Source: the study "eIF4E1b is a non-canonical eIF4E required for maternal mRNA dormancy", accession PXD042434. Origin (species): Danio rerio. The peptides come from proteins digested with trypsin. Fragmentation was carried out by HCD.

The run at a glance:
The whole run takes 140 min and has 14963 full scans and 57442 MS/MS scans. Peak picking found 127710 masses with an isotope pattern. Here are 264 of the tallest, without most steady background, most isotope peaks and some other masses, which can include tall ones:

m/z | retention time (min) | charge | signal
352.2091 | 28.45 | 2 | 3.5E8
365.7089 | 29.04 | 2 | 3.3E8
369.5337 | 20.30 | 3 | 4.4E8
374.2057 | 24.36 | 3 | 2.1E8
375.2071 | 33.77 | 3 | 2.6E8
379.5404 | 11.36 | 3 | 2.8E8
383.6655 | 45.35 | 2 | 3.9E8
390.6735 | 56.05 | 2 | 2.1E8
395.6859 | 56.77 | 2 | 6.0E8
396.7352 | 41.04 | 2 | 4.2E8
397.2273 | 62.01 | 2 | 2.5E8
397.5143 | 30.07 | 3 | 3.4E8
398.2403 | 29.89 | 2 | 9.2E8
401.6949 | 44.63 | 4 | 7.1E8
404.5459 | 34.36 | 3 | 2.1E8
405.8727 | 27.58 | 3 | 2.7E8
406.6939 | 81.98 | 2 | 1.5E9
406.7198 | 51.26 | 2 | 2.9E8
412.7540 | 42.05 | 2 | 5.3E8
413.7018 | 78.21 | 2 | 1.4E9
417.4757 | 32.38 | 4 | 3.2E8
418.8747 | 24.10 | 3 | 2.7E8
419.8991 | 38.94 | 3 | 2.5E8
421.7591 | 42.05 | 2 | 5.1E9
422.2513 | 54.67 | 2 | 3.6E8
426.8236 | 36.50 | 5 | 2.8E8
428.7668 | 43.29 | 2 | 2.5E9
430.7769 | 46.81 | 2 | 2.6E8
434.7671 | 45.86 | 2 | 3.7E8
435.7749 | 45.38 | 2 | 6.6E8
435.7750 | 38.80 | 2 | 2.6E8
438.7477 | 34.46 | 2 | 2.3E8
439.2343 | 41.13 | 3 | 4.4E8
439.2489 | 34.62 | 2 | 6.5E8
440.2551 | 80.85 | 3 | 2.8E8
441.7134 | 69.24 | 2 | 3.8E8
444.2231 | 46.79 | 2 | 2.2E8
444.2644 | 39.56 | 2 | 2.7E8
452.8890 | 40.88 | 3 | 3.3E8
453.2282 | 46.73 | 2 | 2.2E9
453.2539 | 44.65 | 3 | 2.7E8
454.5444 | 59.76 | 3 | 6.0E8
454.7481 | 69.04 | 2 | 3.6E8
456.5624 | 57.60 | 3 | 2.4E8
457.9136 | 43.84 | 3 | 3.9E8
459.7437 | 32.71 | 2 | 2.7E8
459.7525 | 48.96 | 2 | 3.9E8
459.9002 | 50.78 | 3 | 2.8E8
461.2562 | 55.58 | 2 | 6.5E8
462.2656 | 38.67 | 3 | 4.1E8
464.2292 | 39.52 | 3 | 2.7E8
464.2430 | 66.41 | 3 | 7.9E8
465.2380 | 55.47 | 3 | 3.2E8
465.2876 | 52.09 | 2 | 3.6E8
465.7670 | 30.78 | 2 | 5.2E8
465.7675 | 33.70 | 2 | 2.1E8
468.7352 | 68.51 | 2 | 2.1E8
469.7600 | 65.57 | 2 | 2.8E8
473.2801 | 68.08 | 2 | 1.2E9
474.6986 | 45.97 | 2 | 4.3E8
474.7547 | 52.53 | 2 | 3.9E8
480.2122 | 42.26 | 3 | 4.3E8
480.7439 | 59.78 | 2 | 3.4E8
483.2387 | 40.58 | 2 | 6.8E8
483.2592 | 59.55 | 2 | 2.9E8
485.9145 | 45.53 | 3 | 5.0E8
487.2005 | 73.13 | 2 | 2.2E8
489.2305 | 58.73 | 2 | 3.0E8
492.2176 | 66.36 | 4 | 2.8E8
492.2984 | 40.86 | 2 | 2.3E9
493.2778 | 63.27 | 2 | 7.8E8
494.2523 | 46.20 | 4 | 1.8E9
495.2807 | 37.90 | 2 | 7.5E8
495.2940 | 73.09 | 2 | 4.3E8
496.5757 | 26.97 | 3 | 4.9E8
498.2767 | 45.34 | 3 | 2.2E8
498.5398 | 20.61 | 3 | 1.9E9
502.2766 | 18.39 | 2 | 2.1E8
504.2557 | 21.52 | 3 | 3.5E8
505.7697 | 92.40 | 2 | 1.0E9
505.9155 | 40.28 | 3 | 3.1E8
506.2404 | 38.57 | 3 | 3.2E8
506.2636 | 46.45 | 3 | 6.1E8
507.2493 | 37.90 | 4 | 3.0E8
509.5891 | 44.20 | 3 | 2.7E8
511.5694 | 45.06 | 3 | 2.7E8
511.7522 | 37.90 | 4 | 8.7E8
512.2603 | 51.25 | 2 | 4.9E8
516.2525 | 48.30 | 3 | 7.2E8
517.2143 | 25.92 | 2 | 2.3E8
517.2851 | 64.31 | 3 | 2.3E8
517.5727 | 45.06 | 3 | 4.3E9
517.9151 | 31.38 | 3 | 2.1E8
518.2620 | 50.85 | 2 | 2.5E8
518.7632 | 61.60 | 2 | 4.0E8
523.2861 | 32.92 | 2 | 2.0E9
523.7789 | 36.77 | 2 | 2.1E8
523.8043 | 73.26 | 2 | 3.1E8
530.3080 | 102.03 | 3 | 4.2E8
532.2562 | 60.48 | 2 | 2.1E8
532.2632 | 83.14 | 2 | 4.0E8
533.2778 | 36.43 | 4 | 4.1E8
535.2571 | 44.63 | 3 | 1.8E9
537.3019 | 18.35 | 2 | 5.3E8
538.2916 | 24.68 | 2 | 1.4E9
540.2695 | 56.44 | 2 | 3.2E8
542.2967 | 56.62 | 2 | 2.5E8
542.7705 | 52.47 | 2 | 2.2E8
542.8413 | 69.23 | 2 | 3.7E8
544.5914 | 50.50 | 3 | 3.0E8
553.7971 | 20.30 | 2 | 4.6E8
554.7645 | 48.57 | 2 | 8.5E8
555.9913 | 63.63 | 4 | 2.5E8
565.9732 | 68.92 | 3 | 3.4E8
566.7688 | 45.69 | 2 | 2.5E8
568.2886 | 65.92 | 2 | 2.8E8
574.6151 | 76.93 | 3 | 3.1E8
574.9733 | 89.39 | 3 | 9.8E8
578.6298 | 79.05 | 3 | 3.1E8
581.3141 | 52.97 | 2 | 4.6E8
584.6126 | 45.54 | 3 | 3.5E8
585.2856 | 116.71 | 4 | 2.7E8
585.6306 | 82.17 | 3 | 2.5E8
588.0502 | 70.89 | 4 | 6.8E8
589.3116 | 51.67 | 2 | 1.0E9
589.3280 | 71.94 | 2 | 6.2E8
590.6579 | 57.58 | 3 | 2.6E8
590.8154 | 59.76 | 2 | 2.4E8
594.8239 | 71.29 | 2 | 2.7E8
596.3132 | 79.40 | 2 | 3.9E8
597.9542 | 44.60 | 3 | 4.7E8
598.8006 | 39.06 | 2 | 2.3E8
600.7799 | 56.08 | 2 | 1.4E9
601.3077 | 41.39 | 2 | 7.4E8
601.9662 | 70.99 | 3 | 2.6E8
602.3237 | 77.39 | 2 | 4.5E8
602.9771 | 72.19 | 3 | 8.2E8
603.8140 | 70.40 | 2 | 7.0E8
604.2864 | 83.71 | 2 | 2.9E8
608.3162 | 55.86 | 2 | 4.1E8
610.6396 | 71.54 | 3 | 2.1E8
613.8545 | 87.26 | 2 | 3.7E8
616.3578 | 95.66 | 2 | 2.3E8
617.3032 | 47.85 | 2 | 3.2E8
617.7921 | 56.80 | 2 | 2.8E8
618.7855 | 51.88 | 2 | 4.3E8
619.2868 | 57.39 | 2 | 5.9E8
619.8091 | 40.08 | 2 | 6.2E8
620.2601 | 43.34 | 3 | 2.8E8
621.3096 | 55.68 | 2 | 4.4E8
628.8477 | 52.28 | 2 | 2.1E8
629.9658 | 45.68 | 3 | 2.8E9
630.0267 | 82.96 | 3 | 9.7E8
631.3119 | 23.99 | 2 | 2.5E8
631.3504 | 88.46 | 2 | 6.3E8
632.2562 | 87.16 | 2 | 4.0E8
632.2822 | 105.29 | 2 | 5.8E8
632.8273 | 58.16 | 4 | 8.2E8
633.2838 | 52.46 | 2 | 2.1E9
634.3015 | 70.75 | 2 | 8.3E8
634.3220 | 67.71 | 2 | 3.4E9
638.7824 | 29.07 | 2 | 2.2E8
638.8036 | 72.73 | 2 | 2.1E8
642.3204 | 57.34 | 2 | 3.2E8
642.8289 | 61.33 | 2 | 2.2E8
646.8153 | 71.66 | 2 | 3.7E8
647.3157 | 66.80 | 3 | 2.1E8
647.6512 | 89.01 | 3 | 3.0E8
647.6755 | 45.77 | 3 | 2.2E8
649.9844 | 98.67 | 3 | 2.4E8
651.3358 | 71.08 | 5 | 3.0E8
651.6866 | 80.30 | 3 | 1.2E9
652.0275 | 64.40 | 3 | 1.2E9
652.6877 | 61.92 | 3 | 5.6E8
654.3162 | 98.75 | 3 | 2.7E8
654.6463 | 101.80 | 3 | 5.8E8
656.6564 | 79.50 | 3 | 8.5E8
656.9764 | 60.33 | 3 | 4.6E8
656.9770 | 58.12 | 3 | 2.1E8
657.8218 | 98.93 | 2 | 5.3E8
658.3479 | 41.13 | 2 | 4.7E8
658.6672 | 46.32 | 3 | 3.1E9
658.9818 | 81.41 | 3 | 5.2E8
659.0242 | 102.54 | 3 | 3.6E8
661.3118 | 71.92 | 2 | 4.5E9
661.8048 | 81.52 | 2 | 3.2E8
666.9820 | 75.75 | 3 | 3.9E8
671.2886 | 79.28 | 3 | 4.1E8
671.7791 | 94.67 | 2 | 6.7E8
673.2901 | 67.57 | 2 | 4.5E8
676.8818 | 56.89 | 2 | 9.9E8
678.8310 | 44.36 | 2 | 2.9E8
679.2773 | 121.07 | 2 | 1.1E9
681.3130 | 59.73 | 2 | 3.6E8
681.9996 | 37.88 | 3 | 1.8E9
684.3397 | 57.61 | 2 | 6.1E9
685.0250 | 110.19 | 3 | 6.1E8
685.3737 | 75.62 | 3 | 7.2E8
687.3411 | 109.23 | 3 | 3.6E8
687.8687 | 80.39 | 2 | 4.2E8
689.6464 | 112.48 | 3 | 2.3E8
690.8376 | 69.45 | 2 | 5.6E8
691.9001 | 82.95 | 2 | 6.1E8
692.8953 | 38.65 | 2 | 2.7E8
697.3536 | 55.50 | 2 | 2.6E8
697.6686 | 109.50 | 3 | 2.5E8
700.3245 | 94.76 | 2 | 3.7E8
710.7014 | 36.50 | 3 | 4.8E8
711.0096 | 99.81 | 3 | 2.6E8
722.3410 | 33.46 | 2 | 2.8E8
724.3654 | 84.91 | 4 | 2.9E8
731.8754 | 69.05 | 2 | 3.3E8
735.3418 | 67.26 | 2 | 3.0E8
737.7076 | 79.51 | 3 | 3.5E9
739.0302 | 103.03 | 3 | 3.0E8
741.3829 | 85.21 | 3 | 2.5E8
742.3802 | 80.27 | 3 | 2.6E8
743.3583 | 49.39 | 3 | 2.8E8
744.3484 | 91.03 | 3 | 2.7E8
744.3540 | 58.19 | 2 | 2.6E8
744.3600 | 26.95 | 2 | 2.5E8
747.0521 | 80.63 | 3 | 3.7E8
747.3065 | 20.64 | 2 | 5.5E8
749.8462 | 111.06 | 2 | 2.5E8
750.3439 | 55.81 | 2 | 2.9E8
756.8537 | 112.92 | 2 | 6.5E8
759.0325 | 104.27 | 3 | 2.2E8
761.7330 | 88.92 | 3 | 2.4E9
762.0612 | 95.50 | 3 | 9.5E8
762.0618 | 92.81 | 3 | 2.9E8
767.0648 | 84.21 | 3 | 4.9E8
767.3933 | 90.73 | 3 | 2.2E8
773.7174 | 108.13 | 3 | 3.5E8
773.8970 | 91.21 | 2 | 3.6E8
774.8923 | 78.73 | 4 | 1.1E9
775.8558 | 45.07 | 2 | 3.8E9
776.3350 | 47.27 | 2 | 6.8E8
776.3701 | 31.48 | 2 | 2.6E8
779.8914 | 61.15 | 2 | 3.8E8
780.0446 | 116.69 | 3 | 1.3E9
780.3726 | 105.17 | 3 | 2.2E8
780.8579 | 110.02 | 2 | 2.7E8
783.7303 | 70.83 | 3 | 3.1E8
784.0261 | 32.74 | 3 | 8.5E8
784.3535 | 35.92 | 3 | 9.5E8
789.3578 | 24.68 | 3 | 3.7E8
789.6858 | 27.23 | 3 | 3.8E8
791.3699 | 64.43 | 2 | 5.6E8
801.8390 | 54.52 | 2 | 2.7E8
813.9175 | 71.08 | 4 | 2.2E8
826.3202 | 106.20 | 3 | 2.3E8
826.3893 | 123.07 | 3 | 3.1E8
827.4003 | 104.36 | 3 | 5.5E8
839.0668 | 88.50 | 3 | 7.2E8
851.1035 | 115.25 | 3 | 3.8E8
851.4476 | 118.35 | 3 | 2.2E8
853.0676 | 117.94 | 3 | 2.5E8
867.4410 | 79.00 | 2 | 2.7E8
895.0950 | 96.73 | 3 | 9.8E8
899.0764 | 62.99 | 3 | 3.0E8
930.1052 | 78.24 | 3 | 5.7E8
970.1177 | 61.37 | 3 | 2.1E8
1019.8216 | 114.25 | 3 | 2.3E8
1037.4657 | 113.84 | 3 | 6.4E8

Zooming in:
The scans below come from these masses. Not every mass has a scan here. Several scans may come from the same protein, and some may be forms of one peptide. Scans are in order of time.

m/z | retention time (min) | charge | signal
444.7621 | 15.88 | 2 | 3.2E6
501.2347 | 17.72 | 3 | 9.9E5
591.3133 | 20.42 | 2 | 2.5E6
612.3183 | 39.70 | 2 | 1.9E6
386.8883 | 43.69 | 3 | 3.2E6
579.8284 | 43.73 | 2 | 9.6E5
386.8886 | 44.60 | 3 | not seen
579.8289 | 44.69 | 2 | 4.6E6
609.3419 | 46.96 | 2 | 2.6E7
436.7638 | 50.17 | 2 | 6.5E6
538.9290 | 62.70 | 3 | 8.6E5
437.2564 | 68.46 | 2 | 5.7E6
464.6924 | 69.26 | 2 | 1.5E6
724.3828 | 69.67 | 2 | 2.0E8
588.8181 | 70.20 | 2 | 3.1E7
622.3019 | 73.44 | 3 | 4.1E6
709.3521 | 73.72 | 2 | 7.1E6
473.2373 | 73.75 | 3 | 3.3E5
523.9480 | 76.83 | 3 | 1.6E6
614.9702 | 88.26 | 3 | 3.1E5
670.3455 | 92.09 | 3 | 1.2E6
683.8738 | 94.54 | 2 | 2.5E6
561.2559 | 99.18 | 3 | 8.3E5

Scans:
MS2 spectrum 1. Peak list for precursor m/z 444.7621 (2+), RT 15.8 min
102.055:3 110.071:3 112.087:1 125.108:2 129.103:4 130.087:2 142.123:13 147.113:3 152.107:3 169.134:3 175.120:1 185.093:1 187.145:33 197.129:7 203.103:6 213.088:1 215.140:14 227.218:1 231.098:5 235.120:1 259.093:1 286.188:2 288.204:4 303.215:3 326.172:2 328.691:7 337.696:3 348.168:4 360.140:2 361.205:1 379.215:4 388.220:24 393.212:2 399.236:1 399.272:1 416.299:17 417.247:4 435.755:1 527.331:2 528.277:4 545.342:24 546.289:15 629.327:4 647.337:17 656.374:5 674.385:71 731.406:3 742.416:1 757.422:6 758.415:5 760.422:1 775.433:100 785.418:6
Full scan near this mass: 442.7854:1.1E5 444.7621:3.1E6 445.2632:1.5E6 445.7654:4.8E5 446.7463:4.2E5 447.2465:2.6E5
Match: ITEELRK (0.95)
Annotated peaks: imm. E = 102.06 | imm. R-NH3 = 112.09 | y1-H2O+ = 129.10 | y1-NH3+ = 130.09 | y1+ = 147.11 | a2+ = 187.15 | b2-H2O+ = 197.13 | internal TE-CO = 203.10 | internal TE-H2O = 213.09 | b2+ = 215.14 | internal TE = 231.10 | internal EE = 259.09 | y2-NH3+ = 286.19 | y2+ = 303.22 | b3-H2O+ = 326.17 | y5-H2O++ = 328.69 | y5++ = 337.70 | internal TEE = 360.14 | y6-H2O++ = 379.22 | y6++ = 388.22 | internal ELR = 399.24 | y3-NH3+ = 399.27 | y3+ = 416.30 | precursor-H2O++ = 435.76 | y4-H2O+ = 527.33 | internal EELR = 528.28 | y4+ = 545.34 | y5-H2O+ = 656.37 | y5+ = 674.39 | b6+ = 742.42 | y6-H2O+ = 757.42 | y6+ = 775.43

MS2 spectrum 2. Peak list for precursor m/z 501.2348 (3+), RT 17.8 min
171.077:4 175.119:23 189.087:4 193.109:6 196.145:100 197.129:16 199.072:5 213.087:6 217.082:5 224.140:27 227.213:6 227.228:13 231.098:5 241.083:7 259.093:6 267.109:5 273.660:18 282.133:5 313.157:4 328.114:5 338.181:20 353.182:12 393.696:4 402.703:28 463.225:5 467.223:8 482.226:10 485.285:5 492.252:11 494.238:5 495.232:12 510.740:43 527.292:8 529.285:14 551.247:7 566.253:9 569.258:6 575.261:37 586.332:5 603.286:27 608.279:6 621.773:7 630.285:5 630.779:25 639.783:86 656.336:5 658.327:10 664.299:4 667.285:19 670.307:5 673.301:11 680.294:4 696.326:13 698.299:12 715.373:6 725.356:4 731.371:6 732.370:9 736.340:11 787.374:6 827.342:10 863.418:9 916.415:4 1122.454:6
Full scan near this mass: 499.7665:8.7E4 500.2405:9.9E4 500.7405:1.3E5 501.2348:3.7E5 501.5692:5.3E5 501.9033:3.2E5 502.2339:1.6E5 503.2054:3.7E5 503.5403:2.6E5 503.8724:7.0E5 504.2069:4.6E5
Match: EHGLGNQVGM(ox)SSNR (0.90)
Annotated peaks: y1+ = 175.12 | b2+ = 267.11 | y4+ = 463.23 | b5+ = 494.24 | precursor-H2O+++ = 495.23 | y6-CH4SO+ = 603.29 | b6+ = 608.28 | b13++ = 664.30 | y6+ = 667.29 | b7+ = 736.34

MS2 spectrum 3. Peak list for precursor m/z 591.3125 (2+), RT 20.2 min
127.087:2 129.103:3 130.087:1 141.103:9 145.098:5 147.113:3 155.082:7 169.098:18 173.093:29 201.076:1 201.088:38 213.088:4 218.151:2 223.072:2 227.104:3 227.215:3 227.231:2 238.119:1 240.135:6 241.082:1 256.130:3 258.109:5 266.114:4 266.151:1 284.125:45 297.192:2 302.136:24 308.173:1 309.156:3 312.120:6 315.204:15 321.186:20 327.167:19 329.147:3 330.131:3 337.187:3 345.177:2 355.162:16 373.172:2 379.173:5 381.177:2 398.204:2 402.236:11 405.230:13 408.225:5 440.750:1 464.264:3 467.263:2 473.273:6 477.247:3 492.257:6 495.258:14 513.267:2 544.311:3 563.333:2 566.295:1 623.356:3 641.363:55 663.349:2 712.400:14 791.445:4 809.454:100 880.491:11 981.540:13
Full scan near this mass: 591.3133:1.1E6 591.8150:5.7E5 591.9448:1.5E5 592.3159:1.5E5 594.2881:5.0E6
Match: AETAPAPAASPAK (0.99)
Annotated peaks: y1-H2O+ = 129.10 | y1-NH3+ = 130.09 | internal AP-CO = 141.10 | y1+ = 147.11 | internal AP = 169.10 | a2+ = 173.09 | b2+ = 201.09 | y2+ = 218.15 | internal ASP-H2O = 238.12 | internal APA = 240.14 | internal ASP = 256.13 | internal PAP = 266.15 | b3-H2O+ = 284.13 | y3-H2O+ = 297.19 | b3+ = 302.14 | y3+ = 315.20 | y7++ = 321.19 | internal PAAS = 327.17 | internal APAP = 337.19 | a4+ = 345.18 | b4-H2O+ = 355.16 | b4+ = 373.17 | y4+ = 402.24 | y9++ = 405.23 | internal PAPAA = 408.23 | y10++ = 440.75 | y5+ = 473.27 | internal PAPAAS = 495.26 | y6+ = 544.31 | y7-H2O+ = 623.36 | y7+ = 641.36 | y8+ = 712.40 | y9-H2O+ = 791.45 | y9+ = 809.45 | y10+ = 880.49 | y11+ = 981.54

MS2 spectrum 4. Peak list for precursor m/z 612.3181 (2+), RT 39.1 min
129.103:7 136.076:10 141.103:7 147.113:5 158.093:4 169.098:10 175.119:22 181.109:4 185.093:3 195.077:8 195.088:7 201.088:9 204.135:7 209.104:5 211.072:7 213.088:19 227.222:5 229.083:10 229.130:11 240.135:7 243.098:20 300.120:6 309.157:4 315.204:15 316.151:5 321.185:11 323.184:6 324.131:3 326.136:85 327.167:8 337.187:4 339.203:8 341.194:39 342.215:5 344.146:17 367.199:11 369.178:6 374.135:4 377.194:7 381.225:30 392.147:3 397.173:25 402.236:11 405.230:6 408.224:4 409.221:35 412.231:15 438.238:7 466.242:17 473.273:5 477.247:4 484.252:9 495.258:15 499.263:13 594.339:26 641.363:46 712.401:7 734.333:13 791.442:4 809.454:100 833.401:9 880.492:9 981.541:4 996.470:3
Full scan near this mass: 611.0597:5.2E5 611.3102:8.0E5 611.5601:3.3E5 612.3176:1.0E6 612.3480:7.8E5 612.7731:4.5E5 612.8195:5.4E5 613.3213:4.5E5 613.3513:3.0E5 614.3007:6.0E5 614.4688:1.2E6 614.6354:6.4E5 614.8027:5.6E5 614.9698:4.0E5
Relative to scan 3, this peptide measures about 42.01 Da heavier. The peaks in common include scan 3's y5+, y7+, y7++, y8+, y9+, y9++, y10+ and y11+. Shifted by that mass: scan 3's b2+ to 243.10, b3+ to 344.15.
Match: (ac)-AETAPAPAASPAK (0.99)
Annotated peaks: y1-H2O+ = 129.10 | internal AP-CO = 141.10 | y1+ = 147.11 | internal AP = 169.10 | internal SP = 185.09 | internal APA = 240.14 | b2+ = 243.10 | y3+ = 315.20 | a3+ = 316.15 | y7++ = 321.19 | b3-H2O+ = 326.14 | internal PAAS = 327.17 | internal APAP = 337.19 | b3+ = 344.15 | b4-H2O+ = 397.17 | y4+ = 402.24 | y9++ = 405.23 | internal PAPAA = 408.22 | y5+ = 473.27 | internal PAPAAS = 495.26 | y7+ = 641.36 | y8+ = 712.40 | y9-H2O+ = 791.44 | y9+ = 809.45 | y10+ = 880.49 | y11+ = 981.54

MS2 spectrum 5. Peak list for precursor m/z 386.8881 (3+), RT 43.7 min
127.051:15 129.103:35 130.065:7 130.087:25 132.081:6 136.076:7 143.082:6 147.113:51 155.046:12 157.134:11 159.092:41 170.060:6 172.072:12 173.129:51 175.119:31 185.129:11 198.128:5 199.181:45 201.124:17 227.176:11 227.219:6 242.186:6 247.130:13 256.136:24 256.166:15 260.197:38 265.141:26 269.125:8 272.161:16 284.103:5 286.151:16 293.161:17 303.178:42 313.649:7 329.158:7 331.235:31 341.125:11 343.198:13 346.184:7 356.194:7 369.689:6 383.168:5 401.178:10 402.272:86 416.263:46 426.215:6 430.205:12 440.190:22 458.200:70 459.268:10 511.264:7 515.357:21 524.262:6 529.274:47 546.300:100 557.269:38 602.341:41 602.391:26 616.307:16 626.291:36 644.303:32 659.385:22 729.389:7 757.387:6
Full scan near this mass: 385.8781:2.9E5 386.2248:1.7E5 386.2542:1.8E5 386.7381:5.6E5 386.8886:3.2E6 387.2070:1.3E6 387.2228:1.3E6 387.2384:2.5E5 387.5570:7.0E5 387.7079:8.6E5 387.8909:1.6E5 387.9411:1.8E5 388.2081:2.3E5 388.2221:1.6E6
Match: ERN(deam)GVSLAALK (0.99)
Annotated peaks: y1-H2O+ = 129.10 | y1-NH3+ = 130.09 | y1+ = 147.11 | y2-H2O+ = 242.19 | internal LAA = 256.17 | y2+ = 260.20 | b2-NH3+ = 269.13 | internal SLA = 272.16 | b2+ = 286.15 | b6-H2O++ = 313.65 | internal RN(deam)G = 329.16 | y3+ = 331.24 | internal SLAA = 343.20 | b3-H2O+ = 383.17 | b3+ = 401.18 | y4+ = 402.27 | a4+ = 430.21 | b4-H2O+ = 440.19 | b4+ = 458.20 | y5+ = 515.36 | a5+ = 529.27 | b5+ = 557.27 | y6+ = 602.39 | a6+ = 616.31 | b6-H2O+ = 626.29 | b6+ = 644.30 | a7+ = 729.39 | b7+ = 757.39

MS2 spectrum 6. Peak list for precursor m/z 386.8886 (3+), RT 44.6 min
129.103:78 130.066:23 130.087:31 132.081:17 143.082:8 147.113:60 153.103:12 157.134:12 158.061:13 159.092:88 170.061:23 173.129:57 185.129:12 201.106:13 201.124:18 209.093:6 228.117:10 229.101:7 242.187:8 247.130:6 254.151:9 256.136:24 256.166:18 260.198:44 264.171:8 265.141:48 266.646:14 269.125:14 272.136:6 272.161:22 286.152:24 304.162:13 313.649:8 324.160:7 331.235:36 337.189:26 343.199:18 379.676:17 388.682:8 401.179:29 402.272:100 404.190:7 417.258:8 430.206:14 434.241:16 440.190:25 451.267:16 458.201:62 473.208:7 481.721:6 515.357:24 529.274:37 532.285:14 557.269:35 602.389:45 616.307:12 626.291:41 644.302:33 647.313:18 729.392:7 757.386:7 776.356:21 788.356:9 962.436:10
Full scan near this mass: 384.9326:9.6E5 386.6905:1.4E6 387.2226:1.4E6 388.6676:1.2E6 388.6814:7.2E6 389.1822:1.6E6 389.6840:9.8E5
Same precursor as scan 5. The peaks in common include scan 5's b6+, b7+, y1+, y2+, y3+, y4+, y5+ and y6+.
Match: ERN(deam)GVSLAALK (0.99)
Annotated peaks: y1-H2O+ = 129.10 | y1-NH3+ = 130.09 | internal AA = 143.08 | y1+ = 147.11 | internal LA-CO = 157.13 | internal SL-CO = 173.13 | internal LA = 185.13 | internal SL = 201.12 | y2-H2O+ = 242.19 | internal SLA-H2O = 254.15 | internal LAA = 256.17 | y2+ = 260.20 | b2-NH3+ = 269.13 | internal RN(deam) = 272.14 | internal SLA = 272.16 | b2+ = 286.15 | b6-H2O++ = 313.65 | y3+ = 331.24 | internal SLAA = 343.20 | b3+ = 401.18 | y4+ = 402.27 | a4+ = 430.21 | b4-H2O+ = 440.19 | b4+ = 458.20 | y5+ = 515.36 | a5+ = 529.27 | b5+ = 557.27 | y6+ = 602.39 | a6+ = 616.31 | b6-H2O+ = 626.29 | b6+ = 644.30 | a7+ = 729.39 | b7+ = 757.39

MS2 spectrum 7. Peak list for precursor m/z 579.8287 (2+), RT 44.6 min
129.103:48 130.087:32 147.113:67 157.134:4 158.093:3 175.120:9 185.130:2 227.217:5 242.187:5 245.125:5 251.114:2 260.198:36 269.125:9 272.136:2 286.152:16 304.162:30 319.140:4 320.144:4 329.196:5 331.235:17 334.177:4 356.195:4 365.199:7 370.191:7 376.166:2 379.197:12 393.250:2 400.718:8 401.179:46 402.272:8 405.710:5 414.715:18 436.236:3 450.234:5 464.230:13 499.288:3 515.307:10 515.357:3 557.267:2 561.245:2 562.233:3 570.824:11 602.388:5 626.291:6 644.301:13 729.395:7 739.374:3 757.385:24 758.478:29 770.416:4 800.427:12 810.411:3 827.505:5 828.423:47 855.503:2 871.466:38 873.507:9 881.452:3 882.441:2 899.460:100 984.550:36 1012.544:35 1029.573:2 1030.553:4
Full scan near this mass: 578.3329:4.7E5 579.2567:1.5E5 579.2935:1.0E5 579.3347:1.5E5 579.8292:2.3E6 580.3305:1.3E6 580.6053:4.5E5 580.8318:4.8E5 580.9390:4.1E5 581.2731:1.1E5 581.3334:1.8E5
The same neutral mass as scan 5, at another charge. Shared peaks include scan 5's b6+, b7+, y1+, y2+, y3+, y4+, y5+ and y6+.
Match: ERN(deam)GVSLAALK (0.99)
Annotated peaks: y1-H2O+ = 129.10 | y1-NH3+ = 130.09 | y1+ = 147.11 | internal LA-CO = 157.13 | internal LA = 185.13 | y2-H2O+ = 242.19 | y2+ = 260.20 | b2-NH3+ = 269.13 | internal RN(deam) = 272.14 | b2+ = 286.15 | y3+ = 331.24 | b7-H2O++ = 370.19 | b7++ = 379.20 | b3+ = 401.18 | y4+ = 402.27 | b8-H2O++ = 405.71 | b8++ = 414.72 | b9++ = 450.23 | y10++ = 515.31 | y5+ = 515.36 | b5+ = 557.27 | precursor-H2O++ = 570.82 | y6+ = 602.39 | b6-H2O+ = 626.29 | b6+ = 644.30 | a7+ = 729.40 | b7-H2O+ = 739.37 | b7+ = 757.39 | y8+ = 758.48 | a8+ = 800.43 | b8-H2O+ = 810.41 | b8+ = 828.42 | y9-H2O+ = 855.50 | a9+ = 871.47 | y9+ = 873.51 | b9-H2O+ = 881.45 | b9-NH3+ = 882.44 | b9+ = 899.46 | a10+ = 984.55 | b10+ = 1012.54

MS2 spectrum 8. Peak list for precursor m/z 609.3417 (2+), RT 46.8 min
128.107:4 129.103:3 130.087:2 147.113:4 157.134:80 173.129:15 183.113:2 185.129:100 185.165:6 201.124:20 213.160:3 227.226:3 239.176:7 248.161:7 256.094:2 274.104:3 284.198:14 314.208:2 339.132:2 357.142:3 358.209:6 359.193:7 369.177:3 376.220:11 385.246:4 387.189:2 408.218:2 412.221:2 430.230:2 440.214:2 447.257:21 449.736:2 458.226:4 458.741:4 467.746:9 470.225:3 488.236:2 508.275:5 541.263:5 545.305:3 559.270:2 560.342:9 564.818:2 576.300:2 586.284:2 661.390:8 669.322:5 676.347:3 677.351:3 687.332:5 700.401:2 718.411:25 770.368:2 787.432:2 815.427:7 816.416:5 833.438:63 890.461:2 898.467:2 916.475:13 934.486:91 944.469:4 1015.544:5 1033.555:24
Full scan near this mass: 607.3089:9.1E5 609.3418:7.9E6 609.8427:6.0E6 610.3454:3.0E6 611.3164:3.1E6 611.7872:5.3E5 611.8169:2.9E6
Match: ALVTN(deam)GTLAQTK (0.99)
Annotated peaks: y1-H2O+ = 129.10 | y1-NH3+ = 130.09 | y1+ = 147.11 | a2+ = 157.13 | internal VT-CO = 173.13 | internal VT-H2O = 183.11 | b2+ = 185.13 | internal LV-CO = 185.17 | internal VT = 201.12 | internal LV = 213.16 | y2+ = 248.16 | internal TN(deam)G-H2O = 256.09 | internal TN(deam)G = 274.10 | b3+ = 284.20 | internal LVT = 314.21 | y3-H2O+ = 358.21 | y3-NH3+ = 359.19 | y3+ = 376.22 | b4+ = 385.25 | internal N(deam)GTL = 387.19 | y8-H2O++ = 408.22 | y4-NH3+ = 430.23 | y4+ = 447.26 | y9-H2O++ = 458.74 | y9++ = 467.75 | y10-H2O++ = 508.28 | y5+ = 560.34 | y11-H2O++ = 564.82 | y6+ = 661.39 | y7-H2O+ = 700.40 | y7+ = 718.41 | y8-H2O+ = 815.43 | y8-NH3+ = 816.42 | y8+ = 833.44 | y9-H2O+ = 916.48 | y9+ = 934.49 | y10-H2O+ = 1015.54 | y10+ = 1033.56

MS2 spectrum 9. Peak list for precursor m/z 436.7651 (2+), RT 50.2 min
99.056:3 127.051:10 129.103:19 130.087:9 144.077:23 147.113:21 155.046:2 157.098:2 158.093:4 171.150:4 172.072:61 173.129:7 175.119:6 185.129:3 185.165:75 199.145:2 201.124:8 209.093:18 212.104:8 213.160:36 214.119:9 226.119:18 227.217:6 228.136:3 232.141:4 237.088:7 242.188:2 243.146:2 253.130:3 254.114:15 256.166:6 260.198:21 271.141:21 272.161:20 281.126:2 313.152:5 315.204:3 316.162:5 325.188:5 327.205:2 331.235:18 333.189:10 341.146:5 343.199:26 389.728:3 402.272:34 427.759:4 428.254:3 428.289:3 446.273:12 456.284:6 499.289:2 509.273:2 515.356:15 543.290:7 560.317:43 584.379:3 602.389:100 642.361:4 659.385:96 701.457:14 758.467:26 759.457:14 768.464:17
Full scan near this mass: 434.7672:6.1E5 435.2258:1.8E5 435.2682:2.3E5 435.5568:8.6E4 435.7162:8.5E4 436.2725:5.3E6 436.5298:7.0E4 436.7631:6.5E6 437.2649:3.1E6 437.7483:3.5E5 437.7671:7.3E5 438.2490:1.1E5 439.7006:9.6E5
Relative to scan 5, the neutral mass is about 286.13 Da lighter. Shared peaks include scan 5's y1+, y2+, y3+, y4+, y5+ and y6+. Moved by the same mass: scan 5's b4+ to 172.07 (b2+ here), b5+ to 271.14 (b3+ here).
Match: NGVSLAALK (0.99)
Annotated peaks: y1-H2O+ = 129.10 | y1-NH3+ = 130.09 | a2+ = 144.08 | y1+ = 147.11 | b2-NH3+ = 155.05 | internal GV = 157.10 | b2+ = 172.07 | internal SL-CO = 173.13 | internal LA = 185.13 | internal SL = 201.12 | y2-H2O+ = 242.19 | a3+ = 243.15 | b3-H2O+ = 253.13 | b3-NH3+ = 254.11 | internal LAA = 256.17 | y2+ = 260.20 | b3+ = 271.14 | internal SLA = 272.16 | y3+ = 331.24 | b4-NH3+ = 341.15 | internal SLAA = 343.20 | y4+ = 402.27 | precursor-H2O++ = 427.76 | precursor-NH3++ = 428.25 | y5+ = 515.36 | y6-H2O+ = 584.38 | y6+ = 602.39 | y7+ = 701.46
Probable co-eluting peptide: IVVNLTGR [z=2] - y1+ = 175.12 | b2+ = 213.16 | y2+ = 232.14 | y3+ = 333.19 | y4+ = 446.27 | y5+ = 560.32 | y6+ = 659.39

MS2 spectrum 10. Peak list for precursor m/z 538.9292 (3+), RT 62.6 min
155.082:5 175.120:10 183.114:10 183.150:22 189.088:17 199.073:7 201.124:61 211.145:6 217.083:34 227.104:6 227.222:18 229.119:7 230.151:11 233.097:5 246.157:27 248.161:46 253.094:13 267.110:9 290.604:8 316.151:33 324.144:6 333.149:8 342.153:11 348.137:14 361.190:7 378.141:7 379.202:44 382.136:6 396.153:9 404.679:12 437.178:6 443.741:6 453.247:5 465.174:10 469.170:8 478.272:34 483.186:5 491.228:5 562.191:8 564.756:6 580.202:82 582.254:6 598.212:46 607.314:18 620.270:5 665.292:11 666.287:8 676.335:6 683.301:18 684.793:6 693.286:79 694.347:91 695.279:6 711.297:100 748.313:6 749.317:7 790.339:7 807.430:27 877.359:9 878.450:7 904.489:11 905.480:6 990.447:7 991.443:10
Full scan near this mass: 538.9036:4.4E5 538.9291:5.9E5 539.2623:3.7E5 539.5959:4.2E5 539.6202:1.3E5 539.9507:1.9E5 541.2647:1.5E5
Match: ESEHDLPLSEVMTK (0.99)
Annotated peaks: internal LS-H2O = 183.11 | internal LP-CO = 183.15 | a2+ = 189.09 | b2-H2O+ = 199.07 | internal LS = 201.12 | internal LP = 211.15 | b2+ = 217.08 | internal DL = 229.12 | y2-H2O+ = 230.15 | internal MT = 233.10 | y2+ = 248.16 | internal HD = 253.09 | internal EH = 267.11 | b5-H2O++ = 290.60 | internal SEV = 316.15 | y3-H2O+ = 361.19 | y3+ = 379.20 | internal EHD = 382.14 | b7++ = 404.68 | y8-H2O++ = 443.74 | b4-H2O+ = 465.17 | internal SEHD = 469.17 | y4+ = 478.27 | b4+ = 483.19 | b5-H2O+ = 580.20 | b5+ = 598.21 | y5+ = 607.31 | y6-H2O+ = 676.34 | a6+ = 683.30 | b6-H2O+ = 693.29 | y6+ = 694.35 | b6+ = 711.30 | b7-H2O+ = 790.34 | y7+ = 807.43 | y8+ = 904.49 | b9-H2O+ = 990.45

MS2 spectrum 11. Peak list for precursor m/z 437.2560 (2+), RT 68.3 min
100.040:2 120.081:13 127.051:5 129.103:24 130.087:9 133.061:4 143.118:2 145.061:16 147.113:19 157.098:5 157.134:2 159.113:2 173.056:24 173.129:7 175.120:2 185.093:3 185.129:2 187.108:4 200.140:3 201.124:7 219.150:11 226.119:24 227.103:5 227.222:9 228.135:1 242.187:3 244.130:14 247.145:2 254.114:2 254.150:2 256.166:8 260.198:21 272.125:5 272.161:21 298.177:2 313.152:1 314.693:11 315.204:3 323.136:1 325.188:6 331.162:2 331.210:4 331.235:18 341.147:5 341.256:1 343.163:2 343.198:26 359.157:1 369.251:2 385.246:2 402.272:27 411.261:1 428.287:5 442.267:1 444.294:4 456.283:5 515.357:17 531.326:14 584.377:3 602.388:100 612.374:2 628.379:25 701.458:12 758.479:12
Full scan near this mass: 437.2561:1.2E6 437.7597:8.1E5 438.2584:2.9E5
Relative to scan 9, this peptide measures about 0.98 Da heavier. The peaks in common include that scan's y1+, y2+, y3+, y4+, y5+, y6+ and y7+. Shifted by that mass: scan 9's b2+ to 173.06, b3+ to 272.13.
Match: N(deam)GVSLAALK (0.99)
Annotated peaks: y1-H2O+ = 129.10 | y1-NH3+ = 130.09 | a2+ = 145.06 | y1+ = 147.11 | internal GV = 157.10 | internal LA-CO = 157.13 | internal VS-CO = 159.11 | b2+ = 173.06 | internal SL-CO = 173.13 | internal LA = 185.13 | internal VS = 187.11 | internal SL = 201.12 | y2-H2O+ = 242.19 | a3+ = 244.13 | b3-H2O+ = 254.11 | internal SLA-H2O = 254.15 | internal LAA = 256.17 | y2+ = 260.20 | b3+ = 272.13 | internal SLA = 272.16 | a4+ = 331.16 | y3+ = 331.24 | b4-H2O+ = 341.15 | internal SLAA = 343.20 | b4+ = 359.16 | internal LAAL = 369.25 | y4-NH3+ = 385.25 | y4+ = 402.27 | y5+ = 515.36 | y6-H2O+ = 584.38 | y6+ = 602.39 | y7+ = 701.46 | y8+ = 758.48

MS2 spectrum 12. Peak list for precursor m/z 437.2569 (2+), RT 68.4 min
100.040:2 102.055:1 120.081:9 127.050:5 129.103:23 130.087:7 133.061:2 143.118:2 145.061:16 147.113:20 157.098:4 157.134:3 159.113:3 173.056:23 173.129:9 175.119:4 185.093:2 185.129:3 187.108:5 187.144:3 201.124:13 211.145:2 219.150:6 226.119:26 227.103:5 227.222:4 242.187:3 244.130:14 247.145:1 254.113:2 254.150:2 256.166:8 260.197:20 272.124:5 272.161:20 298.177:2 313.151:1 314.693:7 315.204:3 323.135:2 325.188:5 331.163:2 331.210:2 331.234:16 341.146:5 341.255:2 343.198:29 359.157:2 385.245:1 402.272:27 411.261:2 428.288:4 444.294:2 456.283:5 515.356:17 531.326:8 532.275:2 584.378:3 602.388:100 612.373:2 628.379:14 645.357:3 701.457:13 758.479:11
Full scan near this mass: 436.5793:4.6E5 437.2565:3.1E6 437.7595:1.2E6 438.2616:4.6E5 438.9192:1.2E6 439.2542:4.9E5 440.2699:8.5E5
The same precursor as scan 11 and at about the same time. Recurring here: scan 11's y1+, y2+, y3+, y4+, y5+, y6+, y7+ and y8+.
Match: N(deam)GVSLAALK (0.99)
Annotated peaks: y1-H2O+ = 129.10 | y1-NH3+ = 130.09 | a2+ = 145.06 | y1+ = 147.11 | internal GV = 157.10 | internal LA-CO = 157.13 | internal VS-CO = 159.11 | b2+ = 173.06 | internal SL-CO = 173.13 | internal LA = 185.13 | internal VS = 187.11 | internal SL = 201.12 | y2-H2O+ = 242.19 | a3+ = 244.13 | b3-H2O+ = 254.11 | internal SLA-H2O = 254.15 | internal LAA = 256.17 | y2+ = 260.20 | b3+ = 272.12 | internal SLA = 272.16 | a4+ = 331.16 | y3+ = 331.23 | b4-H2O+ = 341.15 | internal SLAA = 343.20 | b4+ = 359.16 | y4-NH3+ = 385.25 | y4+ = 402.27 | y5+ = 515.36 | y6-H2O+ = 584.38 | y6+ = 602.39 | y7+ = 701.46 | y8+ = 758.48

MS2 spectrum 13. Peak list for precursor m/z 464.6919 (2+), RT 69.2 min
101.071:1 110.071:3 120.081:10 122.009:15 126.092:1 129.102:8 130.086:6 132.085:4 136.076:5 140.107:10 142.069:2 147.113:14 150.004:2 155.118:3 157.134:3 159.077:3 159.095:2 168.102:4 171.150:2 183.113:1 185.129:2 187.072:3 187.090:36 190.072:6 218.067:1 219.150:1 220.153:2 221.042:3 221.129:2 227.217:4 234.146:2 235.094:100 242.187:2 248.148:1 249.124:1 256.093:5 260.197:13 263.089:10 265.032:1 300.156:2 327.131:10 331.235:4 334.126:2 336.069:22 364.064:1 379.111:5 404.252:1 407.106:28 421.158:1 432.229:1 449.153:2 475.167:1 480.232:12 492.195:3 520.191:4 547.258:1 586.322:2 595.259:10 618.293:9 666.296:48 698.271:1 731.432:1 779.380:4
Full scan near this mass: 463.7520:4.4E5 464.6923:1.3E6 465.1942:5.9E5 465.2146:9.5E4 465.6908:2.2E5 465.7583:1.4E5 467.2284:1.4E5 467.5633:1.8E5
Match: C[+45.9877]LADC[+45.9877]AIK (0.90)
Annotated peaks: a1+ = 122.01 | y1-H2O+ = 129.10 | y1-NH3+ = 130.09 | y1+ = 147.11 | internal LA-CO = 157.13 | internal AD-CO = 159.08 | internal LA = 185.13 | internal AD = 187.07 | internal C[+45.9877]A = 221.04 | a2+ = 235.09 | y2-H2O+ = 242.19 | y2+ = 260.20 | b2+ = 263.09 | internal DC[+45.9877] = 265.03 | internal LAD = 300.16 | y3+ = 331.24 | b3+ = 334.13 | internal ADC[+45.9877] = 336.07 | internal ADC[+45.9877]A = 407.11 | a4+ = 421.16 | b4+ = 449.15 | y4+ = 480.23 | y5+ = 595.26 | y6+ = 666.30 | y7+ = 779.38

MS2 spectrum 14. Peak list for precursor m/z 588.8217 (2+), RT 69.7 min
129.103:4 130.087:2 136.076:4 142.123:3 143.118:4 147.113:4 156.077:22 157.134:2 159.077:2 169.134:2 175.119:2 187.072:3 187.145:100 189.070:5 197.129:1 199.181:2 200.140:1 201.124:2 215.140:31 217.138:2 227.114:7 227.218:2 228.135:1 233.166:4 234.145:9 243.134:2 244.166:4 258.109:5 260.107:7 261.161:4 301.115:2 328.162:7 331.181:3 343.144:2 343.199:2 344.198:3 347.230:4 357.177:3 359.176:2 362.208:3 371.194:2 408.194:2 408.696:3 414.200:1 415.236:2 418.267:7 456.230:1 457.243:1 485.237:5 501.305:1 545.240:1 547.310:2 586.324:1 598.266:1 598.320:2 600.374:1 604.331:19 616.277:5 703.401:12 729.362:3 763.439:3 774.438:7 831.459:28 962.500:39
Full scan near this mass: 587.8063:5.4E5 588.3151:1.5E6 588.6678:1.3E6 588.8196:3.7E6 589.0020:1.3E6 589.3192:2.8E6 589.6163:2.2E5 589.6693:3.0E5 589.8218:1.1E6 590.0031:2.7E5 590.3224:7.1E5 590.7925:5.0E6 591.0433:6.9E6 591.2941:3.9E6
Match: TIMGAVGEAISK (0.99)
Annotated peaks: y1-H2O+ = 129.10 | y1-NH3+ = 130.09 | y1+ = 147.11 | internal GE-CO = 159.08 | internal GE = 187.07 | a2+ = 187.15 | internal MG = 189.07 | b2-H2O+ = 197.13 | internal IS = 201.12 | b2+ = 215.14 | internal GAV = 228.14 | y2+ = 234.15 | internal GEA = 258.11 | internal MGA = 260.11 | y7-H2O++ = 343.20 | y3+ = 347.23 | internal AVGE = 357.18 | internal MGAV = 359.18 | internal GEAI = 371.19 | y4+ = 418.27 | b5-H2O+ = 456.23 | y5+ = 547.31 | y6-H2O+ = 586.32 | y6+ = 604.33 | y7+ = 703.40 | y8+ = 774.44 | y9+ = 831.46 | y10+ = 962.50

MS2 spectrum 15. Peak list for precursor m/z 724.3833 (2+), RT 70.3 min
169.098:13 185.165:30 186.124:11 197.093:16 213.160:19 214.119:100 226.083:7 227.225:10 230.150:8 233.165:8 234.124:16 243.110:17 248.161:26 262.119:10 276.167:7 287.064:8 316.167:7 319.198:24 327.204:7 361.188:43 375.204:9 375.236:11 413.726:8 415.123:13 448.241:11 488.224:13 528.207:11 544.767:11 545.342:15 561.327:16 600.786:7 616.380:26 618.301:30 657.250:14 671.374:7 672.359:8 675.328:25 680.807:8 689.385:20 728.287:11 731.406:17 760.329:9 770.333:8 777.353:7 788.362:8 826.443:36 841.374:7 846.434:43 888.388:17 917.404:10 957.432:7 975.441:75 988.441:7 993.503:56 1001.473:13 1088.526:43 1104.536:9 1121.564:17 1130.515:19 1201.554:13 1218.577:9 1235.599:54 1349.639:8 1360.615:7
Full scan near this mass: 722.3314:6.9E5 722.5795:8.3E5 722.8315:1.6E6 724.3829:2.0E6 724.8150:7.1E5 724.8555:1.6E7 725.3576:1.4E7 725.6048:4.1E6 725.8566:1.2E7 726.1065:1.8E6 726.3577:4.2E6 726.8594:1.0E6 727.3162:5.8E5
Match: no reliable match

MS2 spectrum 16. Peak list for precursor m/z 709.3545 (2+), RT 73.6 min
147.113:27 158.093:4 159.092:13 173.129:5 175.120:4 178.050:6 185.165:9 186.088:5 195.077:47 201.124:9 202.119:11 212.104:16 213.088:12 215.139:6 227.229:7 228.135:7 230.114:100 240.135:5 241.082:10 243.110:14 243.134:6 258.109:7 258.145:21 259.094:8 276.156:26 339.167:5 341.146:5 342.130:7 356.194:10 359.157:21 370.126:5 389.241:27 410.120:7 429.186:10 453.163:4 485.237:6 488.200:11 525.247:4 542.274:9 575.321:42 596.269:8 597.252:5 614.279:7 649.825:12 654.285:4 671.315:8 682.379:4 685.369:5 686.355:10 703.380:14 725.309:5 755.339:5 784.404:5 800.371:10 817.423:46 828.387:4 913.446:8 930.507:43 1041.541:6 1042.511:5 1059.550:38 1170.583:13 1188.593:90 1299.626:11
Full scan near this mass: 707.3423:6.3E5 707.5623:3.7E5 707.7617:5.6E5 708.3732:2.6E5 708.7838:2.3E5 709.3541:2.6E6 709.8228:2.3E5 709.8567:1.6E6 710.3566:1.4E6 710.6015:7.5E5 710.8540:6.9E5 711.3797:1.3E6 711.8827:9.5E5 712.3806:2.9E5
Match: TQEELNQWLEK (0.99)
Annotated peaks: y1+ = 147.11 | imm. W = 159.09 | a2+ = 202.12 | b2-H2O+ = 212.10 | b2-NH3+ = 213.09 | internal EL-CO = 215.14 | internal LN = 228.14 | b2+ = 230.11 | internal EE-H2O = 241.08 | internal NQ = 243.11 | internal EL = 243.13 | internal QE = 258.11 | y2-H2O+ = 258.15 | internal EE = 259.09 | y2+ = 276.16 | b3-H2O+ = 341.15 | b3-NH3+ = 342.13 | internal LNQ = 356.19 | b3+ = 359.16 | y3+ = 389.24 | internal NQW = 429.19 | internal ELNQ = 485.24 | b4+ = 488.20 | internal LNQW = 542.27 | y4+ = 575.32 | y10-H2O++ = 649.83 | y5-H2O+ = 685.37 | y5-NH3+ = 686.36 | y5+ = 703.38 | y6+ = 817.42 | y7+ = 930.51 | y8-H2O+ = 1041.54 | y8+ = 1059.55 | y9-H2O+ = 1170.58 | y9+ = 1188.59 | y10-NH3+ = 1299.63

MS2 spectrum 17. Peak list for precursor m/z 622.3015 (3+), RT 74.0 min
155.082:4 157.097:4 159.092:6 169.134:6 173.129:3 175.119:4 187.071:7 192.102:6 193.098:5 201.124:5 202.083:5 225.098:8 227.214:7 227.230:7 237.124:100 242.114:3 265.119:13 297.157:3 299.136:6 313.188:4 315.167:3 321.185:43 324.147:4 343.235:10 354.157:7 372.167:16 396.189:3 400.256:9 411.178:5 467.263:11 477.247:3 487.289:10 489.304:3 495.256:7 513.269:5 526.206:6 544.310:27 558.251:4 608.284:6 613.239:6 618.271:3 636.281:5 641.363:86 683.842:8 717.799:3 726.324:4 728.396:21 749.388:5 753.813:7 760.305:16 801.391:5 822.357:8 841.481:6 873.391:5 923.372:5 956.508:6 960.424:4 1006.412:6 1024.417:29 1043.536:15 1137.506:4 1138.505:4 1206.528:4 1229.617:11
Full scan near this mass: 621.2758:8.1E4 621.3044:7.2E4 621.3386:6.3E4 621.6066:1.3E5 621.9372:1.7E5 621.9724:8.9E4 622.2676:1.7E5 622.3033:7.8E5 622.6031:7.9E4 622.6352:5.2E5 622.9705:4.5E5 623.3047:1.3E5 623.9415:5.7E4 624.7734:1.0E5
Match: TYFSHWSDLSPGSGPVK (0.99)
Annotated peaks: internal PG = 155.08 | imm. W = 159.09 | internal LS-CO = 173.13 | internal LS = 201.12 | internal GSG = 202.08 | internal SH = 225.10 | a2+ = 237.12 | internal SPG = 242.11 | b2+ = 265.12 | internal PGSG = 299.14 | y7++ = 321.19 | internal HW = 324.15 | y3+ = 343.24 | internal FSH-H2O = 354.16 | internal FSH = 372.17 | internal PGSGP = 396.19 | y4+ = 400.26 | internal SHW = 411.18 | y5+ = 487.29 | internal PGSGPV = 495.26 | y11-H2O++ = 513.27 | internal HWSD = 526.21 | y6+ = 544.31 | internal FSHW = 558.25 | a5+ = 608.28 | b5-H2O+ = 618.27 | b5+ = 636.28 | y7+ = 641.36 | y13++ = 683.84 | y8+ = 728.40 | b6+ = 822.36 | y9+ = 841.48 | y10+ = 956.51 | b8-H2O+ = 1006.41 | b8+ = 1024.42 | y11+ = 1043.54 | b9+ = 1137.51 | b9+ iso1 = 1138.51 | b10-H2O+ = 1206.53 | y12+ = 1229.62

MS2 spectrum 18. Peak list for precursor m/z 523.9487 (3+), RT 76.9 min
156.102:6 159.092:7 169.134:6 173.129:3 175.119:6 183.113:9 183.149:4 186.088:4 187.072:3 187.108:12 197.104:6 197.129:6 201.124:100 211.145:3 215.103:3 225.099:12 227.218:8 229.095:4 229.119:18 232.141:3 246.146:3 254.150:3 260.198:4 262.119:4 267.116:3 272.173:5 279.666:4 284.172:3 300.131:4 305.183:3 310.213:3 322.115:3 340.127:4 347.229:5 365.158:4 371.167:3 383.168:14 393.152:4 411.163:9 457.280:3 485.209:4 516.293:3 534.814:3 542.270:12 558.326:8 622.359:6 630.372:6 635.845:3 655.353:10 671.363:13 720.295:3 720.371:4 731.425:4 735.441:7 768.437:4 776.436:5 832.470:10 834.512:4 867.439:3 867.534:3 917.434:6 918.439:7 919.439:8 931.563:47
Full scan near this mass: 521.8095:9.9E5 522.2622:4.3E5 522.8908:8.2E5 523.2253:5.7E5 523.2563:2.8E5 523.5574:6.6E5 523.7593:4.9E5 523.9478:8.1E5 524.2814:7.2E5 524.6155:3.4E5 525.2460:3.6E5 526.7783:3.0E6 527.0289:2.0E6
Match: DLADSHPVLFQSLK (0.99)
Annotated peaks: internal PV-CO = 169.13 | internal AD = 187.07 | internal SH-CO = 197.10 | internal PV = 197.13 | a2+ = 201.12 | internal SH = 225.10 | b2+ = 229.12 | y2+ = 260.20 | internal PVL = 310.21 | internal DSH-H2O = 322.12 | internal DSH = 340.13 | y3+ = 347.23 | internal ADSH = 411.16 | y4-H2O+ = 457.28 | y9++ = 534.81 | y5+ = 622.36 | y11++ = 635.85 | y12++ = 671.36 | y6+ = 735.44 | y7+ = 834.51 | y8+ = 931.56

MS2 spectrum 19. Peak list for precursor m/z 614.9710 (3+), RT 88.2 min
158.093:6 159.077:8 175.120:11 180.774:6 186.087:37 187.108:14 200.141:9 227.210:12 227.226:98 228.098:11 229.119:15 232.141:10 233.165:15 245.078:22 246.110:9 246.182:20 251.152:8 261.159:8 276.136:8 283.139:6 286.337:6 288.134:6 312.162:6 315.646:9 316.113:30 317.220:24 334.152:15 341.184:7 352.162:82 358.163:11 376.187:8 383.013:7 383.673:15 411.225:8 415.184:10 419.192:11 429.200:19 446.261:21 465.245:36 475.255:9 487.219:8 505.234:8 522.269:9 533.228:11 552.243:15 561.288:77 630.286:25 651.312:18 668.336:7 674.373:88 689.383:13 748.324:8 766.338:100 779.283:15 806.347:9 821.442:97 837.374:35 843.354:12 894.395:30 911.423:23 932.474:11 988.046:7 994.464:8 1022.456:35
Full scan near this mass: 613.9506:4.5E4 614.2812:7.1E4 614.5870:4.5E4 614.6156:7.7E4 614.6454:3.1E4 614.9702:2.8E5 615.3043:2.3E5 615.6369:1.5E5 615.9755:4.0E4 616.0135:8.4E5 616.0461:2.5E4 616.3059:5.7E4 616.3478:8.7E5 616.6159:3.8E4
Match: DVHIGEDAGQFLDEAVK (0.99)
Annotated peaks: internal GQ-CO = 158.09 | internal GQ = 186.09 | a2+ = 187.11 | internal LD = 229.12 | internal FL-CO = 233.17 | internal ED = 245.08 | y2+ = 246.18 | internal HI = 251.15 | internal FL = 261.16 | internal QF = 276.14 | internal EDA = 316.11 | y3+ = 317.22 | b3-H2O+ = 334.15 | b3+ = 352.16 | internal LDE = 358.16 | internal FLD = 376.19 | b7++ = 383.67 | y7++ = 411.23 | internal IGED = 415.18 | b8++ = 419.19 | internal LDEA = 429.20 | y4+ = 446.26 | b4+ = 465.25 | y8++ = 475.26 | b5+ = 522.27 | y5+ = 561.29 | b6+ = 651.31 | y6+ = 674.37 | b7-H2O+ = 748.32 | b7+ = 766.34 | y7+ = 821.44 | b8+ = 837.37 | b9+ = 894.40 | y8-NH3+ = 932.47 | a10+ = 994.46 | b10+ = 1022.46

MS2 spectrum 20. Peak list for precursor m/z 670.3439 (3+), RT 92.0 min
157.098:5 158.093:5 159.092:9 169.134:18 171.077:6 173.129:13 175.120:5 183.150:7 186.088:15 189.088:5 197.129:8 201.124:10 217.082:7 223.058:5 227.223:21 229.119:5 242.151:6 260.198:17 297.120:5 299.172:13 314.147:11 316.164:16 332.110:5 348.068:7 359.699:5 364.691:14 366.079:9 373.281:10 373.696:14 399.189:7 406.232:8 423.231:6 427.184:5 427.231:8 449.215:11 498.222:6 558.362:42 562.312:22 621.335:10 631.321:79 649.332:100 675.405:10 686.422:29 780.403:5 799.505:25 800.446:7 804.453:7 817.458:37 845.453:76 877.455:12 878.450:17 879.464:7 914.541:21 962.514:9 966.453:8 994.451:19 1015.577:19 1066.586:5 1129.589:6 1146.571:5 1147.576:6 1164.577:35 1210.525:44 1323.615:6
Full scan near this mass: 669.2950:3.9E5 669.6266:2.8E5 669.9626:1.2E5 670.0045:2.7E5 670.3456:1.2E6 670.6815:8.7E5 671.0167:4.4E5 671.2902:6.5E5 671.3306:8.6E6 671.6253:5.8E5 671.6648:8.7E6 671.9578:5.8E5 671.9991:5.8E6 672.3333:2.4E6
Match: RYEISPVC[+45.9877]TDLQGQILK (0.90)
Annotated peaks: internal QG-CO = 158.09 | internal PV-CO = 169.13 | internal IS-CO = 173.13 | internal QG = 186.09 | internal TD-CO = 189.09 | internal PV = 197.13 | internal IS = 201.12 | internal TD = 217.08 | internal DL = 229.12 | internal LQ = 242.15 | y2+ = 260.20 | internal LQG = 299.17 | internal QGQ = 314.15 | b5-H2O++ = 316.16 | internal C[+45.9877]TD-H2O = 348.07 | b6-H2O++ = 364.69 | internal C[+45.9877]TD = 366.08 | y3+ = 373.28 | b6++ = 373.70 | b7++ = 423.23 | internal LQGQ = 427.23 | b3+ = 449.22 | y5+ = 558.36 | a5+ = 621.34 | b5-H2O+ = 631.32 | b5+ = 649.33 | y6+ = 686.42 | y7+ = 799.51 | a7+ = 817.46 | b7+ = 845.45 | y8+ = 914.54 | a8+ = 966.45 | b8+ = 994.45 | y9+ = 1015.58 | y10-H2O+ = 1146.57 | y10-H2O+ iso1 = 1147.58 | y10+ = 1164.58 | b10+ = 1210.53 | b11+ = 1323.62

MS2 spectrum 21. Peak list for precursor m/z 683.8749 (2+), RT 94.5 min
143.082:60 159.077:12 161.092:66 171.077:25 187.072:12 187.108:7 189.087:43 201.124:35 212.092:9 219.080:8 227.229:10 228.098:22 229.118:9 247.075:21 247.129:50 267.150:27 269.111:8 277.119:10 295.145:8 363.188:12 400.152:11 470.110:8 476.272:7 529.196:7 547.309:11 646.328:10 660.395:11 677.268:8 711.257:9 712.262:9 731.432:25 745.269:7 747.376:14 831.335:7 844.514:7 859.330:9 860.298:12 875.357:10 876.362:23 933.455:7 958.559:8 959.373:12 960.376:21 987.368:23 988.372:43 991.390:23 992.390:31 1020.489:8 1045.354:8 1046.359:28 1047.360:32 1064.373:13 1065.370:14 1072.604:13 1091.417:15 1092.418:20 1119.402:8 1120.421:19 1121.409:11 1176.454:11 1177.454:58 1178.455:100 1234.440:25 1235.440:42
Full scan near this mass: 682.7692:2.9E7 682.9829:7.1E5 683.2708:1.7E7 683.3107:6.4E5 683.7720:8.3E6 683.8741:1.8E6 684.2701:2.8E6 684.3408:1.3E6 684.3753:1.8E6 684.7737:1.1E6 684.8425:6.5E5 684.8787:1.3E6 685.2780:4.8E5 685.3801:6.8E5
Match: FFNNLALALSEK (0.90)
Annotated peaks: a2+ = 267.15 | b2+ = 295.15 | y3+ = 363.19 | y4+ = 476.27 | y5+ = 547.31 | y6+ = 660.40 | y7+ = 731.43 | y8+ = 844.51 | y9+ = 958.56 | y10+ = 1072.60

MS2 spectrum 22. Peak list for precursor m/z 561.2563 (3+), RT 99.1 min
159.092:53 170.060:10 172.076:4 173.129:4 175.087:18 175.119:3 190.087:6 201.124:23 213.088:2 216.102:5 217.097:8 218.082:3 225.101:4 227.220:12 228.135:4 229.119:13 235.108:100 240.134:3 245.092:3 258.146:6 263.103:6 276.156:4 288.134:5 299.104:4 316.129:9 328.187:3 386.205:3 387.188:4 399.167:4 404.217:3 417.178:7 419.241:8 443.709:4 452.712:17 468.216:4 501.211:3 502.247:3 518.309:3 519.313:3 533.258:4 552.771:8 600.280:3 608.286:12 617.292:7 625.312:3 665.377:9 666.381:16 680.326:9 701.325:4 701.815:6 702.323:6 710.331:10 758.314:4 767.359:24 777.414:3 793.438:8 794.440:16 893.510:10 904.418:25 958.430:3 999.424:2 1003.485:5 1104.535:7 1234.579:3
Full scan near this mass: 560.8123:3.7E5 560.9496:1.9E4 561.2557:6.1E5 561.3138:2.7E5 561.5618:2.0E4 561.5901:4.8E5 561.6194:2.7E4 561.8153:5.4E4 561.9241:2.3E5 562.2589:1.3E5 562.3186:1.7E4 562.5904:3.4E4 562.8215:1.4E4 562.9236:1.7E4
Match: DFWETVHSFEQEK (0.99)
Annotated peaks: imm. W = 159.09 | internal TV-CO = 173.13 | internal TV = 201.12 | internal HS = 225.10 | a2+ = 235.11 | b2-H2O+ = 245.09 | y2-H2O+ = 258.15 | b2+ = 263.10 | y2+ = 276.16 | internal WE-CO = 288.13 | internal WE = 316.13 | y3-H2O+ = 386.21 | y3-NH3+ = 387.19 | internal WET-H2O = 399.17 | y3+ = 404.22 | internal WET = 417.18 | y7-H2O++ = 443.71 | y7++ = 452.71 | internal HSFE = 501.21 | y8++ = 502.25 | y4+ = 533.26 | y9++ = 552.77 | y10-H2O++ = 608.29 | y10++ = 617.29 | y5+ = 680.33 | y11-H2O++ = 701.33 | y11-NH3++ = 701.82 | y11-NH3++ iso1 = 702.32 | y11++ = 710.33 | y6+ = 767.36 | y7+ = 904.42 | y8+ = 1003.49 | y9+ = 1104.54
Probable co-eluting peptide: DIVQFVPFR [z=2] - y1+ = 175.12 | b2+ = 229.12 | b3+ = 328.19 | y3+ = 419.24 | y4+ = 518.31 | y5+ = 665.38 | y6+ = 793.44

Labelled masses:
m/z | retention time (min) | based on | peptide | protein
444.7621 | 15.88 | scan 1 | ITEELRK | chchd3a
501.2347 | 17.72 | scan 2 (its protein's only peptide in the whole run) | EHGLGNQVGM(ox)SSNR | tmem205 (rests on one peptide)
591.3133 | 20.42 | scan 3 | AETAPAPAASPAK | si:dkey-23a13.9
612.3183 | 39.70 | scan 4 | (ac)-AETAPAPAASPAK | si:dkey-23a13.9
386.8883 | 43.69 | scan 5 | ERN(deam)GVSLAALK | si:dkey-23a13.9
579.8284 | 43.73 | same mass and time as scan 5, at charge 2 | ERN(deam)GVSLAALK | si:dkey-23a13.9
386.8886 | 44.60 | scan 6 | ERN(deam)GVSLAALK | si:dkey-23a13.9
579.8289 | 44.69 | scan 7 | ERN(deam)GVSLAALK | si:dkey-23a13.9
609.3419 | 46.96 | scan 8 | ALVTN(deam)GTLAQTK | si:dkey-23a13.9
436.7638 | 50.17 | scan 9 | NGVSLAALK | si:dkey-23a13.9
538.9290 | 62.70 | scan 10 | ESEHDLPLSEVMTK | impdh2
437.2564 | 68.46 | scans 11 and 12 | N(deam)GVSLAALK | si:dkey-23a13.9
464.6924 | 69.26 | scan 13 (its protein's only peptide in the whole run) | C[+45.9877]LADC[+45.9877]AIK | micos10 (rests on one peptide)
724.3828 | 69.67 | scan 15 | not assigned | -
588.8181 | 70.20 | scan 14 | TIMGAVGEAISK | hbaa1 (or a close relative)
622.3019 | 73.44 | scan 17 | TYFSHWSDLSPGSGPVK | a variant or close relative of hbaa1
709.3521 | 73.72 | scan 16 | TQEELNQWLEK | chchd3a
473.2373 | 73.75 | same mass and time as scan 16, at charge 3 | TQEELNQWLEK | chchd3a
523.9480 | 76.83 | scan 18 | DLADSHPVLFQSLK | ube3a
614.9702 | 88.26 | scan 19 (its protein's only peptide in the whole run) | DVHIGEDAGQFLDEAVK | haus8 (rests on one peptide)
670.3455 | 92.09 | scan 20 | RYEISPVC[+45.9877]TDLQGQILK | chchd3a
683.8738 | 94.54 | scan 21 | FFNNLALALSEK | hbaa1 (or a close relative)
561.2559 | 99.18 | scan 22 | DFWETVHSFEQEK | ube3a

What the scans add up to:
- Scans 1, 16 and 20: 3 peptides of Coiled-coil-helix-coiled-coil-helix domain containing 3a isoform X3 (chchd3a, A0A8M3B1Q0). These scans cover residues 238-244, 253-263 and 373-389 of its 424 residues.
- Scans 3, 4, 5, 6, 7, 8, 9, 11 and 12: 4 peptides of Histone H1 (si:dkey-23a13.9, A0A140LH11). These scans cover residues 2-14, 44-54 and 77-88 of its 201 residues.
- Scans 14, 17 and 21: 3 peptides of Hemoglobin subunit alpha (hbaa1, Q90487) or of its close relatives.
- Scans 18 and 22: 2 peptides of Ubiquitin-protein ligase E3A (ube3a, Q5U398). These scans cover residues 632-645 and 771-783 of its 857 residues.